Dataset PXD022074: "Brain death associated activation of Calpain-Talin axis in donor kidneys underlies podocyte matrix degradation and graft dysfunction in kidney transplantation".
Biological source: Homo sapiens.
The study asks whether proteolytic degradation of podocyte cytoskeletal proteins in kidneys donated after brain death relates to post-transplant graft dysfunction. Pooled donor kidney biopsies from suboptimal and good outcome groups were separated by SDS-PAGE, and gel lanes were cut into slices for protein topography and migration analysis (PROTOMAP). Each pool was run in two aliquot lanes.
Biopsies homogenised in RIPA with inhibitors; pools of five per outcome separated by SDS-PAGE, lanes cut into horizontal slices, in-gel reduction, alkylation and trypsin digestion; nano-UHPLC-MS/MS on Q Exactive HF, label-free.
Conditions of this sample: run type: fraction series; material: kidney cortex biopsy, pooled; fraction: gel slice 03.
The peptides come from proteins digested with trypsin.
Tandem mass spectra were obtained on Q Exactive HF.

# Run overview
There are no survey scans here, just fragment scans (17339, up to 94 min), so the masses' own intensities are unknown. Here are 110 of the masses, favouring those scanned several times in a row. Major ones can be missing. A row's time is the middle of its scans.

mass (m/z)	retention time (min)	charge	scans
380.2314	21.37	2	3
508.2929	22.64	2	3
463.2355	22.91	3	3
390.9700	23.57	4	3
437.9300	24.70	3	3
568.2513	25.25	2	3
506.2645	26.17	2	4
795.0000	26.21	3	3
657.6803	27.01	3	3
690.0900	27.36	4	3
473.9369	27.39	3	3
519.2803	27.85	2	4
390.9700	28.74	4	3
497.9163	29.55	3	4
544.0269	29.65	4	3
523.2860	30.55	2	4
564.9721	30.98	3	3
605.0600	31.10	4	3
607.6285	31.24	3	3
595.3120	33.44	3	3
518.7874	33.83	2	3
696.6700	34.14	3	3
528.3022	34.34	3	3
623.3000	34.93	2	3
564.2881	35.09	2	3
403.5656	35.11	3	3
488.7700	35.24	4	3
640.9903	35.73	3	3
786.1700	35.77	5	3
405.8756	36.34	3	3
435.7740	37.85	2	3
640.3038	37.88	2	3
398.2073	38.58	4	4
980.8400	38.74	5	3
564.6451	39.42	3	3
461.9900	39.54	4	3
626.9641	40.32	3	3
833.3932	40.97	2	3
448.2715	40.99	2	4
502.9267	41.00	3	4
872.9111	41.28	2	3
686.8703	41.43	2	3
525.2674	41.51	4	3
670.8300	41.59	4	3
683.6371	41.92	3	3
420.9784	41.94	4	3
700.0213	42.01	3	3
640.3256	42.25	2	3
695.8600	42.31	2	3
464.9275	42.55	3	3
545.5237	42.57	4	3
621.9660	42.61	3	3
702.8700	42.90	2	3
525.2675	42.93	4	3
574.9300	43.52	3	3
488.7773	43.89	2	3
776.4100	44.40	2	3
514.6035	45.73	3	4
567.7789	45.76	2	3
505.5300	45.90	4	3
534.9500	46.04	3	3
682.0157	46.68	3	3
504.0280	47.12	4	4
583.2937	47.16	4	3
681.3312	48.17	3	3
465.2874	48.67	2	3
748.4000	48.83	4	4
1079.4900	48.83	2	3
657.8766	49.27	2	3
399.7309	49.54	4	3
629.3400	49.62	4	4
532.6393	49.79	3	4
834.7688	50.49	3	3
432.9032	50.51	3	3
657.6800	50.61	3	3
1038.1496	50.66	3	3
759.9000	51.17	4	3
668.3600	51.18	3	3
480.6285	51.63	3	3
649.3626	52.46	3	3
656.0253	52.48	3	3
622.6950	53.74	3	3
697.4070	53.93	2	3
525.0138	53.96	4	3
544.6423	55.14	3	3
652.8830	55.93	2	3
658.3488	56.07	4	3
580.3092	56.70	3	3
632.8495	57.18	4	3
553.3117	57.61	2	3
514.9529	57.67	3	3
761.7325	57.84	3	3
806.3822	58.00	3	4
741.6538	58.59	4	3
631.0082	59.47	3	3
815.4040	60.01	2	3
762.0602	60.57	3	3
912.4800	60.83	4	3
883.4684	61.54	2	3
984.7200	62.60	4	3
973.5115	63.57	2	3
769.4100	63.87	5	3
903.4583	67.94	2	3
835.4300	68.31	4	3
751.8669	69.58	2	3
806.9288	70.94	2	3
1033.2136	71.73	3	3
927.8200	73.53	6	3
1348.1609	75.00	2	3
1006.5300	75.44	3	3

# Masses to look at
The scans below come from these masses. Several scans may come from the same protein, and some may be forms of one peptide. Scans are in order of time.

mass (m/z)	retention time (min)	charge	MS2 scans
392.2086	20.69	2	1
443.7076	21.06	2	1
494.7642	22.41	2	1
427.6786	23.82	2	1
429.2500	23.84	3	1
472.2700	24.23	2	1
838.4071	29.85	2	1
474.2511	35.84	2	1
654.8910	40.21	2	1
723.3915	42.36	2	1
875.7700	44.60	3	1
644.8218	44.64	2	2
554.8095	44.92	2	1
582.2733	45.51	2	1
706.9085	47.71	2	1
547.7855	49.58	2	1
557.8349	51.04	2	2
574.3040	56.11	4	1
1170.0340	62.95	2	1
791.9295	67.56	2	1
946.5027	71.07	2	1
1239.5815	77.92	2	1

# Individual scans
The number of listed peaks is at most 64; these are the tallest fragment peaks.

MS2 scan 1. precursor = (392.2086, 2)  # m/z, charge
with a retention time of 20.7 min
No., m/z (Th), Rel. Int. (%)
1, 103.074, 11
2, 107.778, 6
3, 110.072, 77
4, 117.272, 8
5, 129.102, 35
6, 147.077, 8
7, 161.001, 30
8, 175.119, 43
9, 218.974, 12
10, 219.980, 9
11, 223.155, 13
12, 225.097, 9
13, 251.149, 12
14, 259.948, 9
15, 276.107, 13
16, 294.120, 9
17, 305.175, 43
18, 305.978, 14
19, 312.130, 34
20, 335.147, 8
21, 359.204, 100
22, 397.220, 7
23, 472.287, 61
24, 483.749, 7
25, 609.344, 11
Top candidate: SSHLPSR
Certainty: probable, 95%
Protein: Huntingtin (HTT, P42858)
Peak assignments: 359.204 (y3), 110.072 (immonium H), 472.287 (y4), 175.119 (y1), 305.175 (y5^2), 312.130 (b3), 223.155 (int(HL-CO)), 251.149 (int(HL)), 609.344 (y5), 294.120 (b3-H2O), 225.097 (int(SH)), 147.077 (a2)

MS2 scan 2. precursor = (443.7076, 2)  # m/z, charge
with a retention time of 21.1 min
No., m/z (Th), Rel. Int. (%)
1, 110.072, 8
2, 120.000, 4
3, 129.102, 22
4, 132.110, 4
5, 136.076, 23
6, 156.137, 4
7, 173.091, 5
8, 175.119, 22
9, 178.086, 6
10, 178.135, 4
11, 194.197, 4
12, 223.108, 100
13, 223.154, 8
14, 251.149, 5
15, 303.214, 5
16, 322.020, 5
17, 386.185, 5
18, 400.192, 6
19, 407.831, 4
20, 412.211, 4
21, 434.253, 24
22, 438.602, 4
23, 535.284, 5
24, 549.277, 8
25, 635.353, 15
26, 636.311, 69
Top candidate: SYSDMKR
Certainty: confident, 99%
Protein: Serine/arginine-rich splicing factor 6 (SRSF6, Q13247) (or a close relative)
Peak assignments: 223.108 (a2), 636.311 (y5), 434.253 (y3), 136.076 (immonium Y), 175.119 (y1), 549.277 (y4), 400.192 (y6^2), 303.214 (y2)

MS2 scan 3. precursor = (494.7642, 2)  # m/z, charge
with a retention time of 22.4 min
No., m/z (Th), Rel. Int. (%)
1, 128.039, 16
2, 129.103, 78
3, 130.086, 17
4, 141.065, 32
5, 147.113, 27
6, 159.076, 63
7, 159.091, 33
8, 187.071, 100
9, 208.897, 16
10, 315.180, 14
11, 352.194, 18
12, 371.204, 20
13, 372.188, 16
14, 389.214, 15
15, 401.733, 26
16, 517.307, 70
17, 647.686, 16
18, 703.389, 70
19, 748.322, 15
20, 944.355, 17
Top candidate: GEVWKQNK
Certainty: confident, 99%
Protein: Low-density lipoprotein receptor-related protein 2 (LRP2, P98164)
Peak assignments: 187.071 (b2), 129.103 (y1-H2O), 703.389 (y5), 517.307 (y4), 159.076 (a2), 159.091 (immonium W), 147.113 (y1), 401.733 (y6^2), 371.204 (y3-H2O), 352.194 (y5^2), 130.086 (y1-NH3), 372.188 (y3-NH3), 389.214 (y3), 315.180 (int(WK))

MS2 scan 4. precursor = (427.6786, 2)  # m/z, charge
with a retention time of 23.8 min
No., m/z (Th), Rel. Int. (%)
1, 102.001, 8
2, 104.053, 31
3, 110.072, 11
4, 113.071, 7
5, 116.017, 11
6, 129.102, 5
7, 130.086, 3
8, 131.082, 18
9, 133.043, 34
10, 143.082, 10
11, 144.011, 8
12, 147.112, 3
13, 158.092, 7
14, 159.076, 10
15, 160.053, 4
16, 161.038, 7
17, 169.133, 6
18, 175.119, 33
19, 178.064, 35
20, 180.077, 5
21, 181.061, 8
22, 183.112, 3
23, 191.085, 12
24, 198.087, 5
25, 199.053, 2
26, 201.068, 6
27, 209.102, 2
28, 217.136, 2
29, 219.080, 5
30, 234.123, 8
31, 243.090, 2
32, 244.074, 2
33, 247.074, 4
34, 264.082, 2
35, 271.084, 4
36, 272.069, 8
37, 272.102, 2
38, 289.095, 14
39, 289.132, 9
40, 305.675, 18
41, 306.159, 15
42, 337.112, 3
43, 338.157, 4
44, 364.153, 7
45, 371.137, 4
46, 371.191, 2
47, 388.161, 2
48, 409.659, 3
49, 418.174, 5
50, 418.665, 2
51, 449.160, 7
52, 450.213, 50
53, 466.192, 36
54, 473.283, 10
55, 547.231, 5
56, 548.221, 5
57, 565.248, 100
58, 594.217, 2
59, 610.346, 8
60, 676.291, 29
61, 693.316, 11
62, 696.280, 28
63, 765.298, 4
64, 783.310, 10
Top candidate: ASMDGSMR
Certainty: confident, 99%
Protein: Low-density lipoprotein receptor-related protein 2 (LRP2, P98164)
Peak assignments: 450.213 (y4), 175.119 (y1), 104.053 (immonium M), 696.280 (y6), 131.082 (a2), 306.159 (y2), 191.085 (int(SM-CO)), 159.076 (b2), 783.310 (y7), 289.132 (y2-NH3), 158.092 (y1-NH3), 201.068 (int(SM-H2O)), 219.080 (int(SM)), 547.231 (y5-H2O), 247.074 (int(MD)), 765.298 (y7-H2O)

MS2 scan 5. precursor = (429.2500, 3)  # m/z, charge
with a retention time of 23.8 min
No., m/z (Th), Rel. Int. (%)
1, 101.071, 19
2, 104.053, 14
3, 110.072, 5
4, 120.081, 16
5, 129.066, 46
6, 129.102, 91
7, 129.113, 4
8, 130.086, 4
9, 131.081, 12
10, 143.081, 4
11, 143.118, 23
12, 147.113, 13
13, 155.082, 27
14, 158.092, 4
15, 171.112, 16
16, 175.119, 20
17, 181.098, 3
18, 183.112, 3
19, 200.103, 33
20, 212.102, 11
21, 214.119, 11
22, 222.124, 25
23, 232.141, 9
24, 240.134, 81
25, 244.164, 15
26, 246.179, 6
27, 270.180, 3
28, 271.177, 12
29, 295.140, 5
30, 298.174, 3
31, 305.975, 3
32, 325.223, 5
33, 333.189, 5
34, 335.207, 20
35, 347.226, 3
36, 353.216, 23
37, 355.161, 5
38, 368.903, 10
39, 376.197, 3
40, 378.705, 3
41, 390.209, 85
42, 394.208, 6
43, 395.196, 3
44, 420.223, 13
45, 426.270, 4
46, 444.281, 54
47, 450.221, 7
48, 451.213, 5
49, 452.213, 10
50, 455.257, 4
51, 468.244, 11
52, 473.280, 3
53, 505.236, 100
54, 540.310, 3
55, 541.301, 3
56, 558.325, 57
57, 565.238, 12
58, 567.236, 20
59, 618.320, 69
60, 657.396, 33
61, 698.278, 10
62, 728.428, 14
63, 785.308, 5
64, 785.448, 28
Top candidate: unassigned

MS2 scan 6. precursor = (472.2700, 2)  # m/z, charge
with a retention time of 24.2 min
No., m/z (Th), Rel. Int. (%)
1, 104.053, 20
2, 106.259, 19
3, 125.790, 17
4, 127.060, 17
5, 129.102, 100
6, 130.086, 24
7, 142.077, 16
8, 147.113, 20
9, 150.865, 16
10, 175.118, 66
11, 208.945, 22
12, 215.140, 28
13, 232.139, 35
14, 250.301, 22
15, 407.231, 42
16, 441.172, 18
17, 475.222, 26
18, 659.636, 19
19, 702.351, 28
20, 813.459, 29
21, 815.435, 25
Top candidate: KLNLQDGR
Certainty: confident, 99%
Protein: TBC1 domain family member 4 (TBC1D4, O60343)
Peak assignments: 175.118 (y1), 232.139 (y2), 702.351 (y6), 475.222 (y4), 815.435 (y7)

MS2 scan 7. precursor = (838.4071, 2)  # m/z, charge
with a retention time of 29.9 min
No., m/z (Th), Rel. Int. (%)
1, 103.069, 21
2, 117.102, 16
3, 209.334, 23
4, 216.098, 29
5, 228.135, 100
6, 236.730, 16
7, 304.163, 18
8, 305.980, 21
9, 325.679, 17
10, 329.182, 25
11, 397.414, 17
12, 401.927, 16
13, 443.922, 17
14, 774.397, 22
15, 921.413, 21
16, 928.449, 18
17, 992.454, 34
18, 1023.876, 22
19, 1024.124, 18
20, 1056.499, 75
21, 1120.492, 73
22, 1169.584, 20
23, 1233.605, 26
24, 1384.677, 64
Top candidate: VQSQLQAM[Oxidation]QENVER
Certainty: probable, 90%
Protein: Laminin subunit alpha-5 (LAMA5, O15230)
Peak assignments: 228.135 (b2), 1120.492 (y9), 992.454 (y8), 1233.605 (y10), 329.182 (int(SQL)), 921.413 (y7), 304.163 (y2), 928.449 (y8-CH4SO)

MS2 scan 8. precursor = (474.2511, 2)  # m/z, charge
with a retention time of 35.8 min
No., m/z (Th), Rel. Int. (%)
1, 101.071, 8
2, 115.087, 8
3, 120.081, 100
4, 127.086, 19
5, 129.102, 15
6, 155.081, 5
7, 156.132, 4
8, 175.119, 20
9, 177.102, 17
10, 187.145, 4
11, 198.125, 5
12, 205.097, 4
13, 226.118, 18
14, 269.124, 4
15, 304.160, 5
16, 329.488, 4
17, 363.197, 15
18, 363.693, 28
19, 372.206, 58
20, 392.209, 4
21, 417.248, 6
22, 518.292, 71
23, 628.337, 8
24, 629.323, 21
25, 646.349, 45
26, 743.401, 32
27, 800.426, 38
Top candidate: FGPQTLER
Certainty: confident, 99%
Protein: Laminin subunit alpha-5 (LAMA5, O15230)
Peak assignments: 120.081 (immonium F), 518.292 (y4), 372.206 (y6^2), 646.349 (y5), 800.426 (y7), 743.401 (y6), 363.693 (y6-NH3^2), 629.323 (y5-NH3), 175.119 (y1), 127.086 (int(GP-CO)), 226.118 (int(PQ)), 177.102 (a2), 363.197 (y6-H2O^2), 101.071 (immonium Q), 628.337 (y5-H2O), 417.248 (y3), 155.081 (int(GP)), 304.160 (y2), 198.125 (int(PQ-CO)), 205.097 (b2)

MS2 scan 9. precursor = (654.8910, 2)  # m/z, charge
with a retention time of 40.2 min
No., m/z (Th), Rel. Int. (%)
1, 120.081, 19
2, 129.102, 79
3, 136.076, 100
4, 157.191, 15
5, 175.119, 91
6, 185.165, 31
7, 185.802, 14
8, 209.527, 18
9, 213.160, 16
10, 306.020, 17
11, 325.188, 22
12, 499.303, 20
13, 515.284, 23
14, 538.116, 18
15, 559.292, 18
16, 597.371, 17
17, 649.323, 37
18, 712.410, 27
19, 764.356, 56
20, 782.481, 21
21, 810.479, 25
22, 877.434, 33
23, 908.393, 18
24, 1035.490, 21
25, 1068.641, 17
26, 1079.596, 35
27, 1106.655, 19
Top candidate: IVLRDNVPNLR
Certainty: probable, 90%
Protein: Low-density lipoprotein receptor-related protein 2 (LRP2, P98164)
Peak assignments: 175.119 (y1), 1079.596 (y9-NH3), 185.165 (a2), 712.410 (y6), 810.479 (b7), 325.188 (int(PNL)), 499.303 (y4), 597.371 (b5), 213.160 (b2)

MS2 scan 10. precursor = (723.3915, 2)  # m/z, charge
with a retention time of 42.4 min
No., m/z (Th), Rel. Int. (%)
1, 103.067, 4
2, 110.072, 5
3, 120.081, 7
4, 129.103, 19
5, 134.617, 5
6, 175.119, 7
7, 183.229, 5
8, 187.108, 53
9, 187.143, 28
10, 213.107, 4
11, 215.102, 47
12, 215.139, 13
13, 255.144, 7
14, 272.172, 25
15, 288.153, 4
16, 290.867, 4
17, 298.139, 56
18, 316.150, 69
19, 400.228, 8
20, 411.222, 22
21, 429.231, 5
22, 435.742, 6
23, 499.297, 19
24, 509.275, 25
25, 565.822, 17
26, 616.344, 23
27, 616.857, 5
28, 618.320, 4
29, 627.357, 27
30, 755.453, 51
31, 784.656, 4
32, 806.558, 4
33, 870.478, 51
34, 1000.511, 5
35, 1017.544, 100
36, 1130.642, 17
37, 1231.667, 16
Top candidate: DVTIFDKQVQPR
Certainty: confident, 99%
Protein: Low-density lipoprotein receptor-related protein 2 (LRP2, P98164)
Peak assignments: 1017.544 (y8), 316.150 (b3), 298.139 (b3-H2O), 187.108 (a2), 755.453 (y6), 870.478 (y7), 215.102 (b2), 187.143 (int(TI-CO)), 627.357 (y5), 509.275 (y8^2), 272.172 (y2), 616.344 (y10^2), 411.222 (b4-H2O), 499.297 (y4), 565.822 (y9^2), 1130.642 (y9), 1231.667 (y10), 215.139 (int(TI)), 400.228 (y3), 255.144 (y2-NH3), 120.081 (immonium F), 175.119 (y1), 435.742 (y7^2), 1000.511 (y8-NH3), 429.231 (b4), 288.153 (a3)

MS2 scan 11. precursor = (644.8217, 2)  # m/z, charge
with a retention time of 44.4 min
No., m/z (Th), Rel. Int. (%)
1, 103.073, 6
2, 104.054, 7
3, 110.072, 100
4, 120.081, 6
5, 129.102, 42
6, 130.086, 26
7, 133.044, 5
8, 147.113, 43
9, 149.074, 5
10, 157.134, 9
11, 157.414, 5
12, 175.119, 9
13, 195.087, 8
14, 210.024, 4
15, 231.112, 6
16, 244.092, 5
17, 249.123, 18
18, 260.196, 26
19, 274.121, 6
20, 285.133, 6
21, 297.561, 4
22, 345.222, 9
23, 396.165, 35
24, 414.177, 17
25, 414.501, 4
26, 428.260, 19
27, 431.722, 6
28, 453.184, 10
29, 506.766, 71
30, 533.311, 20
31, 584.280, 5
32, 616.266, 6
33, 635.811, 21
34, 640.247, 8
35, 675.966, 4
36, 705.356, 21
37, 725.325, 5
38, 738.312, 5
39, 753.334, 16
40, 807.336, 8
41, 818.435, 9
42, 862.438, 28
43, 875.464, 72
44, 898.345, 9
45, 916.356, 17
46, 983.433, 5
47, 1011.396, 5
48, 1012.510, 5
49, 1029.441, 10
Top candidate: EFHGLGDC[Carbamidomethyl]IIK
Certainty: confident, 99%
Protein: ADP/ATP translocase 1 (SLC25A4, P12235)
Peak assignments: 110.072 (immonium H), 875.464 (y8), 506.766 (y9^2), 147.113 (y1), 129.102 (y1-H2O), 396.165 (b3-H2O), 130.086 (y1-NH3), 260.196 (y2), 705.356 (y6), 635.811 (precursor-H2O^2), 533.311 (y4), 249.123 (a2), 414.177 (b3), 916.356 (b8), 1029.441 (b9), 453.184 (b4-H2O), 898.345 (b8-H2O), 818.435 (y7), 195.087 (int(HG)), 285.133 (int(FH)), 120.081 (immonium F), 274.121 (int(C[Carbamidomethyl]I)), 1012.510 (y9), 584.280 (b5), 133.044 (immonium C(cam)), 738.312 (b7-H2O)

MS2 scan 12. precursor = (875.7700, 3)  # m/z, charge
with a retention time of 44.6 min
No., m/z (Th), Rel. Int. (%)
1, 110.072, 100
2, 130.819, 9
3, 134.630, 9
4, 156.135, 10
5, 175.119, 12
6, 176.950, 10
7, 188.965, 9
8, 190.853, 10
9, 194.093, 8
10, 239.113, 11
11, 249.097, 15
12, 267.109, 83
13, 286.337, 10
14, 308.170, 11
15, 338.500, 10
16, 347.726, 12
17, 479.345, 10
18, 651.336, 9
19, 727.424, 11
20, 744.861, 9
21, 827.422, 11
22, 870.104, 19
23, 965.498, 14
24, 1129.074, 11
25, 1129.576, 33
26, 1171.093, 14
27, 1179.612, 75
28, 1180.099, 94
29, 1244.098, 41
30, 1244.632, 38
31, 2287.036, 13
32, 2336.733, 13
Top candidate: HETAQQ[Deamidated]LEVLEQQSTSLGQDARR
Certainty: unlikely, 25%
Other possibilities: HETAQ[Deamidated]QLEVLEQQSTSLGQDARR (unlikely, 20%)
Protein: Laminin subunit alpha-5 (LAMA5, O15230), if the peptide is right
Peak assignments, taking the likeliest candidate: 110.072 (immonium H), 1180.099 (y21^2), 267.109 (b2), 1244.632 (y22^2), 1129.576 (y20^2), 870.104 (precursor-NH3^3), 249.097 (b2-H2O), 1171.093 (y21-H2O^2), 965.498 (y17^2), 175.119 (y1), 239.113 (a2)

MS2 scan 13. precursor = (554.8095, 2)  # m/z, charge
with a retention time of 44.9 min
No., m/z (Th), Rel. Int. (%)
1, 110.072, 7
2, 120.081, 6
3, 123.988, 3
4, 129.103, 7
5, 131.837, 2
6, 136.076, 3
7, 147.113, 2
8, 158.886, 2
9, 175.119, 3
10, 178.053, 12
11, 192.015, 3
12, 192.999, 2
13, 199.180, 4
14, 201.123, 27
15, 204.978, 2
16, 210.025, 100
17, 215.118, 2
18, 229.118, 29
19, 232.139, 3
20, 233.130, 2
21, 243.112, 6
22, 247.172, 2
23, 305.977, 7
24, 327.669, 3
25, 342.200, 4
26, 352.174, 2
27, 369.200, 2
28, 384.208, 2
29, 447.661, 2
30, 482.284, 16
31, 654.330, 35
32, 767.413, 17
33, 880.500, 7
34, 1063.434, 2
Top candidate: DLLIGDIHGR
Certainty: confident, 99%
Protein: Low-density lipoprotein receptor-related protein 2 (LRP2, P98164)
Peak assignments: 654.330 (y6), 229.118 (b2), 201.123 (a2), 767.413 (y7), 482.284 (y4), 110.072 (immonium H), 880.500 (y8), 342.200 (b3), 327.669 (y6^2), 232.139 (y2), 175.119 (y1), 369.200 (y3), 215.118 (y2-NH3), 352.174 (y3-NH3), 384.208 (y7^2)

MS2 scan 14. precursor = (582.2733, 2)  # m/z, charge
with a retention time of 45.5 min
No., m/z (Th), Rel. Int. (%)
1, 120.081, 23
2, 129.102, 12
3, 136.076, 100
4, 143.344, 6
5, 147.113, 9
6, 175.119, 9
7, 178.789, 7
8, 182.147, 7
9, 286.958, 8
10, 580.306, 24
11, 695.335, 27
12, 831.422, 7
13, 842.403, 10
Top candidate: GTYFDGTGFAK
Certainty: probable, 90%
Protein: Laminin subunit alpha-2 (LAMA2, P24043)
Peak assignments: 136.076 (immonium Y), 695.335 (y7), 580.306 (y6), 120.081 (immonium F), 129.102 (y1-H2O), 842.403 (y8), 147.113 (y1)

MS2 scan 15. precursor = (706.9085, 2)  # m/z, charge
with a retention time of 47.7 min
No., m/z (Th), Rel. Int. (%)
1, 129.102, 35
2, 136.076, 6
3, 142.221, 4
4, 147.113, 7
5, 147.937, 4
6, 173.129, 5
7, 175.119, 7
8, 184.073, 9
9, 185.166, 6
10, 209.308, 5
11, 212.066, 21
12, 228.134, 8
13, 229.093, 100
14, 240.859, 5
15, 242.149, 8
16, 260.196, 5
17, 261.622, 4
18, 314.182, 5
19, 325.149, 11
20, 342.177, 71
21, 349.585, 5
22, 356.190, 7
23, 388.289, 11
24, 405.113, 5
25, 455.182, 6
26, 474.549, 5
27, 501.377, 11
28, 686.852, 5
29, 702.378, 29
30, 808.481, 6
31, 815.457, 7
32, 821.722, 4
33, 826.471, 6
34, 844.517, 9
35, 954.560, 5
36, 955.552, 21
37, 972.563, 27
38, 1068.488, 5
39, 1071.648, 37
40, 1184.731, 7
Top candidate: NNLVQEVDLKLK
Certainty: confident, 99%
Protein: Low-density lipoprotein receptor-related protein 2 (LRP2, P98164)
Peak assignments: 229.093 (b2), 342.177 (b3), 1071.648 (y9), 129.102 (y1-H2O), 972.563 (y8), 212.066 (b2-NH3), 955.552 (y8-NH3), 388.289 (y3), 501.377 (y4), 325.149 (b3-NH3), 844.517 (y7), 228.134 (int(NL)), 147.113 (y1), 1184.731 (y10), 954.560 (y8-H2O), 314.182 (a3), 260.196 (y2)

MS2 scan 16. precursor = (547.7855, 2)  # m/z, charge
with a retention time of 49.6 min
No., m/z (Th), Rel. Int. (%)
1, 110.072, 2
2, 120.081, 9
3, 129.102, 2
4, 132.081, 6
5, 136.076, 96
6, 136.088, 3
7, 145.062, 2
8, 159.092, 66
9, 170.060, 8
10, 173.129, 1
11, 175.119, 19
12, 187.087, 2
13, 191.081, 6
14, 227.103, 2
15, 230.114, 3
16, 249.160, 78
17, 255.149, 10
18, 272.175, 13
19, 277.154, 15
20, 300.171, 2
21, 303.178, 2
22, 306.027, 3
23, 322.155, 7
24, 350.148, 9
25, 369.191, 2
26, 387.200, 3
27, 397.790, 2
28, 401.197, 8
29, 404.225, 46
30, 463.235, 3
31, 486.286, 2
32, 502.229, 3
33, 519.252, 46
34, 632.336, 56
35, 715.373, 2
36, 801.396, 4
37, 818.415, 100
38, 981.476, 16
Top candidate: LYWIDTQR
Certainty: confident, 99%
Protein: Low-density lipoprotein receptor-related protein 2 (LRP2, P98164)
Peak assignments: 818.415 (y6), 136.076 (immonium Y), 249.160 (a2), 159.092 (immonium W), 632.336 (y5), 519.252 (y4), 404.225 (y3), 175.119 (y1), 981.476 (y7), 277.154 (b2), 272.175 (int(WI-CO)), 350.148 (int(YW)), 401.197 (y6-NH3^2), 322.155 (int(YW-CO)), 801.396 (y6-NH3), 463.235 (b3), 387.200 (y3-NH3), 230.114 (int(TQ)), 502.229 (y4-NH3), 300.171 (int(WI)), 303.178 (y2)

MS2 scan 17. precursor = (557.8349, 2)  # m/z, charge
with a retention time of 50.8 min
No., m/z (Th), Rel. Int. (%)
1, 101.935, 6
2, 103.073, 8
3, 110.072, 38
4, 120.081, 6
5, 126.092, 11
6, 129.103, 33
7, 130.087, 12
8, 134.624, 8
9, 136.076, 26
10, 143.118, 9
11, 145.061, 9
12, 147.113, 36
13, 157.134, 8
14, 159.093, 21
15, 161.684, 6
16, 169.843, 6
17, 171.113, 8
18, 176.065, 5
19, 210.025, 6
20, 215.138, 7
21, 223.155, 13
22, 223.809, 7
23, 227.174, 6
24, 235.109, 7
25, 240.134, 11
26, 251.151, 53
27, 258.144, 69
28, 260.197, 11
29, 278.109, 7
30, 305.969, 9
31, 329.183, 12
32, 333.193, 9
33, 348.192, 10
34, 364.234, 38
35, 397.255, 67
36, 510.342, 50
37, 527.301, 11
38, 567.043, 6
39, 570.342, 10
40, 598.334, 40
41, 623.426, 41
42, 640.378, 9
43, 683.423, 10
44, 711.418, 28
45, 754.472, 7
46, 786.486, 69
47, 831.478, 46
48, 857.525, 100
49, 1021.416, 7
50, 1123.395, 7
Top candidate: SGIAYILHLK
Certainty: confident, 99%
Protein: Low-density lipoprotein receptor-related protein 2 (LRP2, P98164)
Peak assignments: 857.525 (y7), 786.486 (y6), 258.144 (b3), 397.255 (y3), 251.151 (int(LH)), 510.342 (y4), 623.426 (y5), 364.234 (int(ILH)), 110.072 (immonium H), 147.113 (y1), 129.103 (y1-H2O), 136.076 (immonium Y), 223.155 (int(LH-CO)), 329.183 (b4), 130.087 (y1-NH3), 260.197 (y2), 240.134 (b3-H2O), 527.301 (int(YILH)), 348.192 (int(IAY)), 145.061 (b2), 143.118 (int(GI-CO)), 171.113 (int(GI)), 235.109 (int(AY)), 227.174 (int(IL))

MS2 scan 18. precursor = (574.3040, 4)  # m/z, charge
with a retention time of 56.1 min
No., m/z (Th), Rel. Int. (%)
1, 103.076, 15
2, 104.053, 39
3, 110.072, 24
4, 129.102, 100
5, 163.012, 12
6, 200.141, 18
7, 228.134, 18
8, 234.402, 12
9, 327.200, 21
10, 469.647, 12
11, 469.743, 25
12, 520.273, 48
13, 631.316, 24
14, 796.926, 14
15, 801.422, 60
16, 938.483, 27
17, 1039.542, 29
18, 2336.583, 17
Top candidate: IKPDGSSLMNIVTHGIGENGVR
Certainty: possible, 60%
Protein: Low-density lipoprotein receptor-related protein 2 (LRP2, P98164), if the peptide is right
Peak assignments: 801.422 (y8), 520.273 (y10^2), 104.053 (immonium M), 1039.542 (y10), 938.483 (y9), 469.743 (y9^2), 110.072 (immonium H), 631.316 (y6), 228.134 (int(NI)), 200.141 (int(NI-CO)), 796.926 (y15-NH3^2)

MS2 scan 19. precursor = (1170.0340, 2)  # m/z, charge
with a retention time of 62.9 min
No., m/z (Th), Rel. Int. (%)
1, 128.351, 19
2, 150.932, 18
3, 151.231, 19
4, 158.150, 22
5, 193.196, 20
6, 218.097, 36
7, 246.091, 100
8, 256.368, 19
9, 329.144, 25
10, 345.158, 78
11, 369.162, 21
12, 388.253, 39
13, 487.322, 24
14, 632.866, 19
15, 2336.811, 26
Top candidate: NMVQAEQENDTSGWFDVLQK
Certainty: possible, 60%
Protein: Huntingtin (HTT, P42858), if the peptide is right
Peak assignments: 246.091 (b2), 345.158 (b3), 388.253 (y3), 218.097 (a2), 329.144 (int(QAE)), 487.322 (y4)

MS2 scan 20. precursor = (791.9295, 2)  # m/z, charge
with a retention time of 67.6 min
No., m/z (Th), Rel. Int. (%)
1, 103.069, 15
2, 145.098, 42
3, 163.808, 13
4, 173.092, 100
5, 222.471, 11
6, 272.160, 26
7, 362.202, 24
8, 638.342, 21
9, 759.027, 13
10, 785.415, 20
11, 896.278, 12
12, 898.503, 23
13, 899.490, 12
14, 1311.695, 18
Top candidate: TAVADNLLFYLGSAK
Certainty: probable, 90%
Protein: Laminin subunit alpha-2 (LAMA2, P24043)
Peak assignments: 173.092 (b2), 145.098 (a2), 272.160 (b3), 362.202 (y4), 898.503 (y8), 638.342 (y6), 785.415 (y7), 1311.695 (y12)

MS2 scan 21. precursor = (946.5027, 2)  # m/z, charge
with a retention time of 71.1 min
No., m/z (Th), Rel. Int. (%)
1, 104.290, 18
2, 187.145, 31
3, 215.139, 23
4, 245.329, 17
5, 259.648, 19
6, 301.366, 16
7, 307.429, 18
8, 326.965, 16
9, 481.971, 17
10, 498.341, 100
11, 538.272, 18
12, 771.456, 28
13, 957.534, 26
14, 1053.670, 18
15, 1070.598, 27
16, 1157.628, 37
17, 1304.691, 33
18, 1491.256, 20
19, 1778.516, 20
Top candidate: TLTGNTFSLADC[Carbamidomethyl]IPLLR
Certainty: probable, 90%
Protein: Huntingtin (HTT, P42858)
Peak assignments: 498.341 (y4), 1157.628 (y10), 1304.691 (y11), 187.145 (a2), 771.456 (y6), 1070.598 (y9), 957.534 (y8), 215.139 (b2)

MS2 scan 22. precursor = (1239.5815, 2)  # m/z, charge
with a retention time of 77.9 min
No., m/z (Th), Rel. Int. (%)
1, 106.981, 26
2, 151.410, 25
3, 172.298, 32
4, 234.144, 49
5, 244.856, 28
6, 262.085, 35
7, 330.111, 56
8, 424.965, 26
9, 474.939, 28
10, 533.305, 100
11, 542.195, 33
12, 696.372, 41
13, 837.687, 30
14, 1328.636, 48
Top candidate: EAM[Oxidation]NPYSLDIFEDQLYWISK
Certainty: possible, 60%
Protein: Low-density lipoprotein receptor-related protein 2 (LRP2, P98164), if the peptide is right
Peak assignments: 533.305 (y4), 330.111 (b3-H2O), 234.144 (y2), 1328.636 (y10), 696.372 (y5), 262.085 (int(M[Oxidation]N)), 542.195 (b5-NH3)

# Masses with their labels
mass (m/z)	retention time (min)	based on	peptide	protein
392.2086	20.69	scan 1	SSHLPSR	HTT
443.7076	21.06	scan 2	SYSDMKR	SRSF6 (or a close relative)
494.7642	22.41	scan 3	GEVWKQNK	LRP2
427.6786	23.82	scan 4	ASMDGSMR	LRP2
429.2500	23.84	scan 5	unlabelled	-
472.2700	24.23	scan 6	KLNLQDGR	TBC1D4
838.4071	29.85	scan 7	VQSQLQAM[Oxidation]QENVER	LAMA5
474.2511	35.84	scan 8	FGPQTLER	LAMA5
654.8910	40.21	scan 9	IVLRDNVPNLR	LRP2
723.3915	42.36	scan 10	DVTIFDKQVQPR	LRP2
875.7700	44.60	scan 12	HETAQQ[Deamidated]LEVLEQQSTSLGQDARR (only a guess)	LAMA5, if the peptide is right
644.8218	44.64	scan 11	EFHGLGDC[Carbamidomethyl]IIK	SLC25A4
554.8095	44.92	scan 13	DLLIGDIHGR	LRP2
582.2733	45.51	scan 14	GTYFDGTGFAK	LAMA2
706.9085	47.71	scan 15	NNLVQEVDLKLK	LRP2
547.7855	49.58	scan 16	LYWIDTQR	LRP2
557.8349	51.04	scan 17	SGIAYILHLK	LRP2
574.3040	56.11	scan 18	IKPDGSSLMNIVTHGIGENGVR (uncertain)	LRP2, if the peptide is right
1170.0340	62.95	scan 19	NMVQAEQENDTSGWFDVLQK (uncertain)	HTT, if the peptide is right
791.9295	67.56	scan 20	TAVADNLLFYLGSAK	LAMA2
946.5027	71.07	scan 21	TLTGNTFSLADC[Carbamidomethyl]IPLLR	HTT
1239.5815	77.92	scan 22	EAM[Oxidation]NPYSLDIFEDQLYWISK (uncertain)	LRP2, if the peptide is right

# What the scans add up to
- Scans 1 and 21: 2 peptides of Huntingtin (HTT, P42858). These scans cover residues 796-812 and 2773-2779 of its 3142 residues. Scan 19 may belong here too.
- Scans 3, 4, 9, 10, 13, 15, 16 and 17: 8 peptides of Low-density lipoprotein receptor-related protein 2 (LRP2, P98164). These scans cover residues 403-412, 952-961, 1582-1589, 1995-2005, 2325-2336, 3241-3248, 4128-4139 and 4292-4299 of its 4655 residues. Scans 18 and 22 may belong here too.
- Scans 7 and 8: 2 peptides of Laminin subunit alpha-5 (LAMA5, O15230). These scans cover residues 199-206 and 2646-2659 of its 3695 residues. Scan 12 may belong here too.
- Scans 14 and 20: 2 peptides of Laminin subunit alpha-2 (LAMA2, P24043). These scans cover residues 2176-2190 and 2941-2951 of its 3122 residues.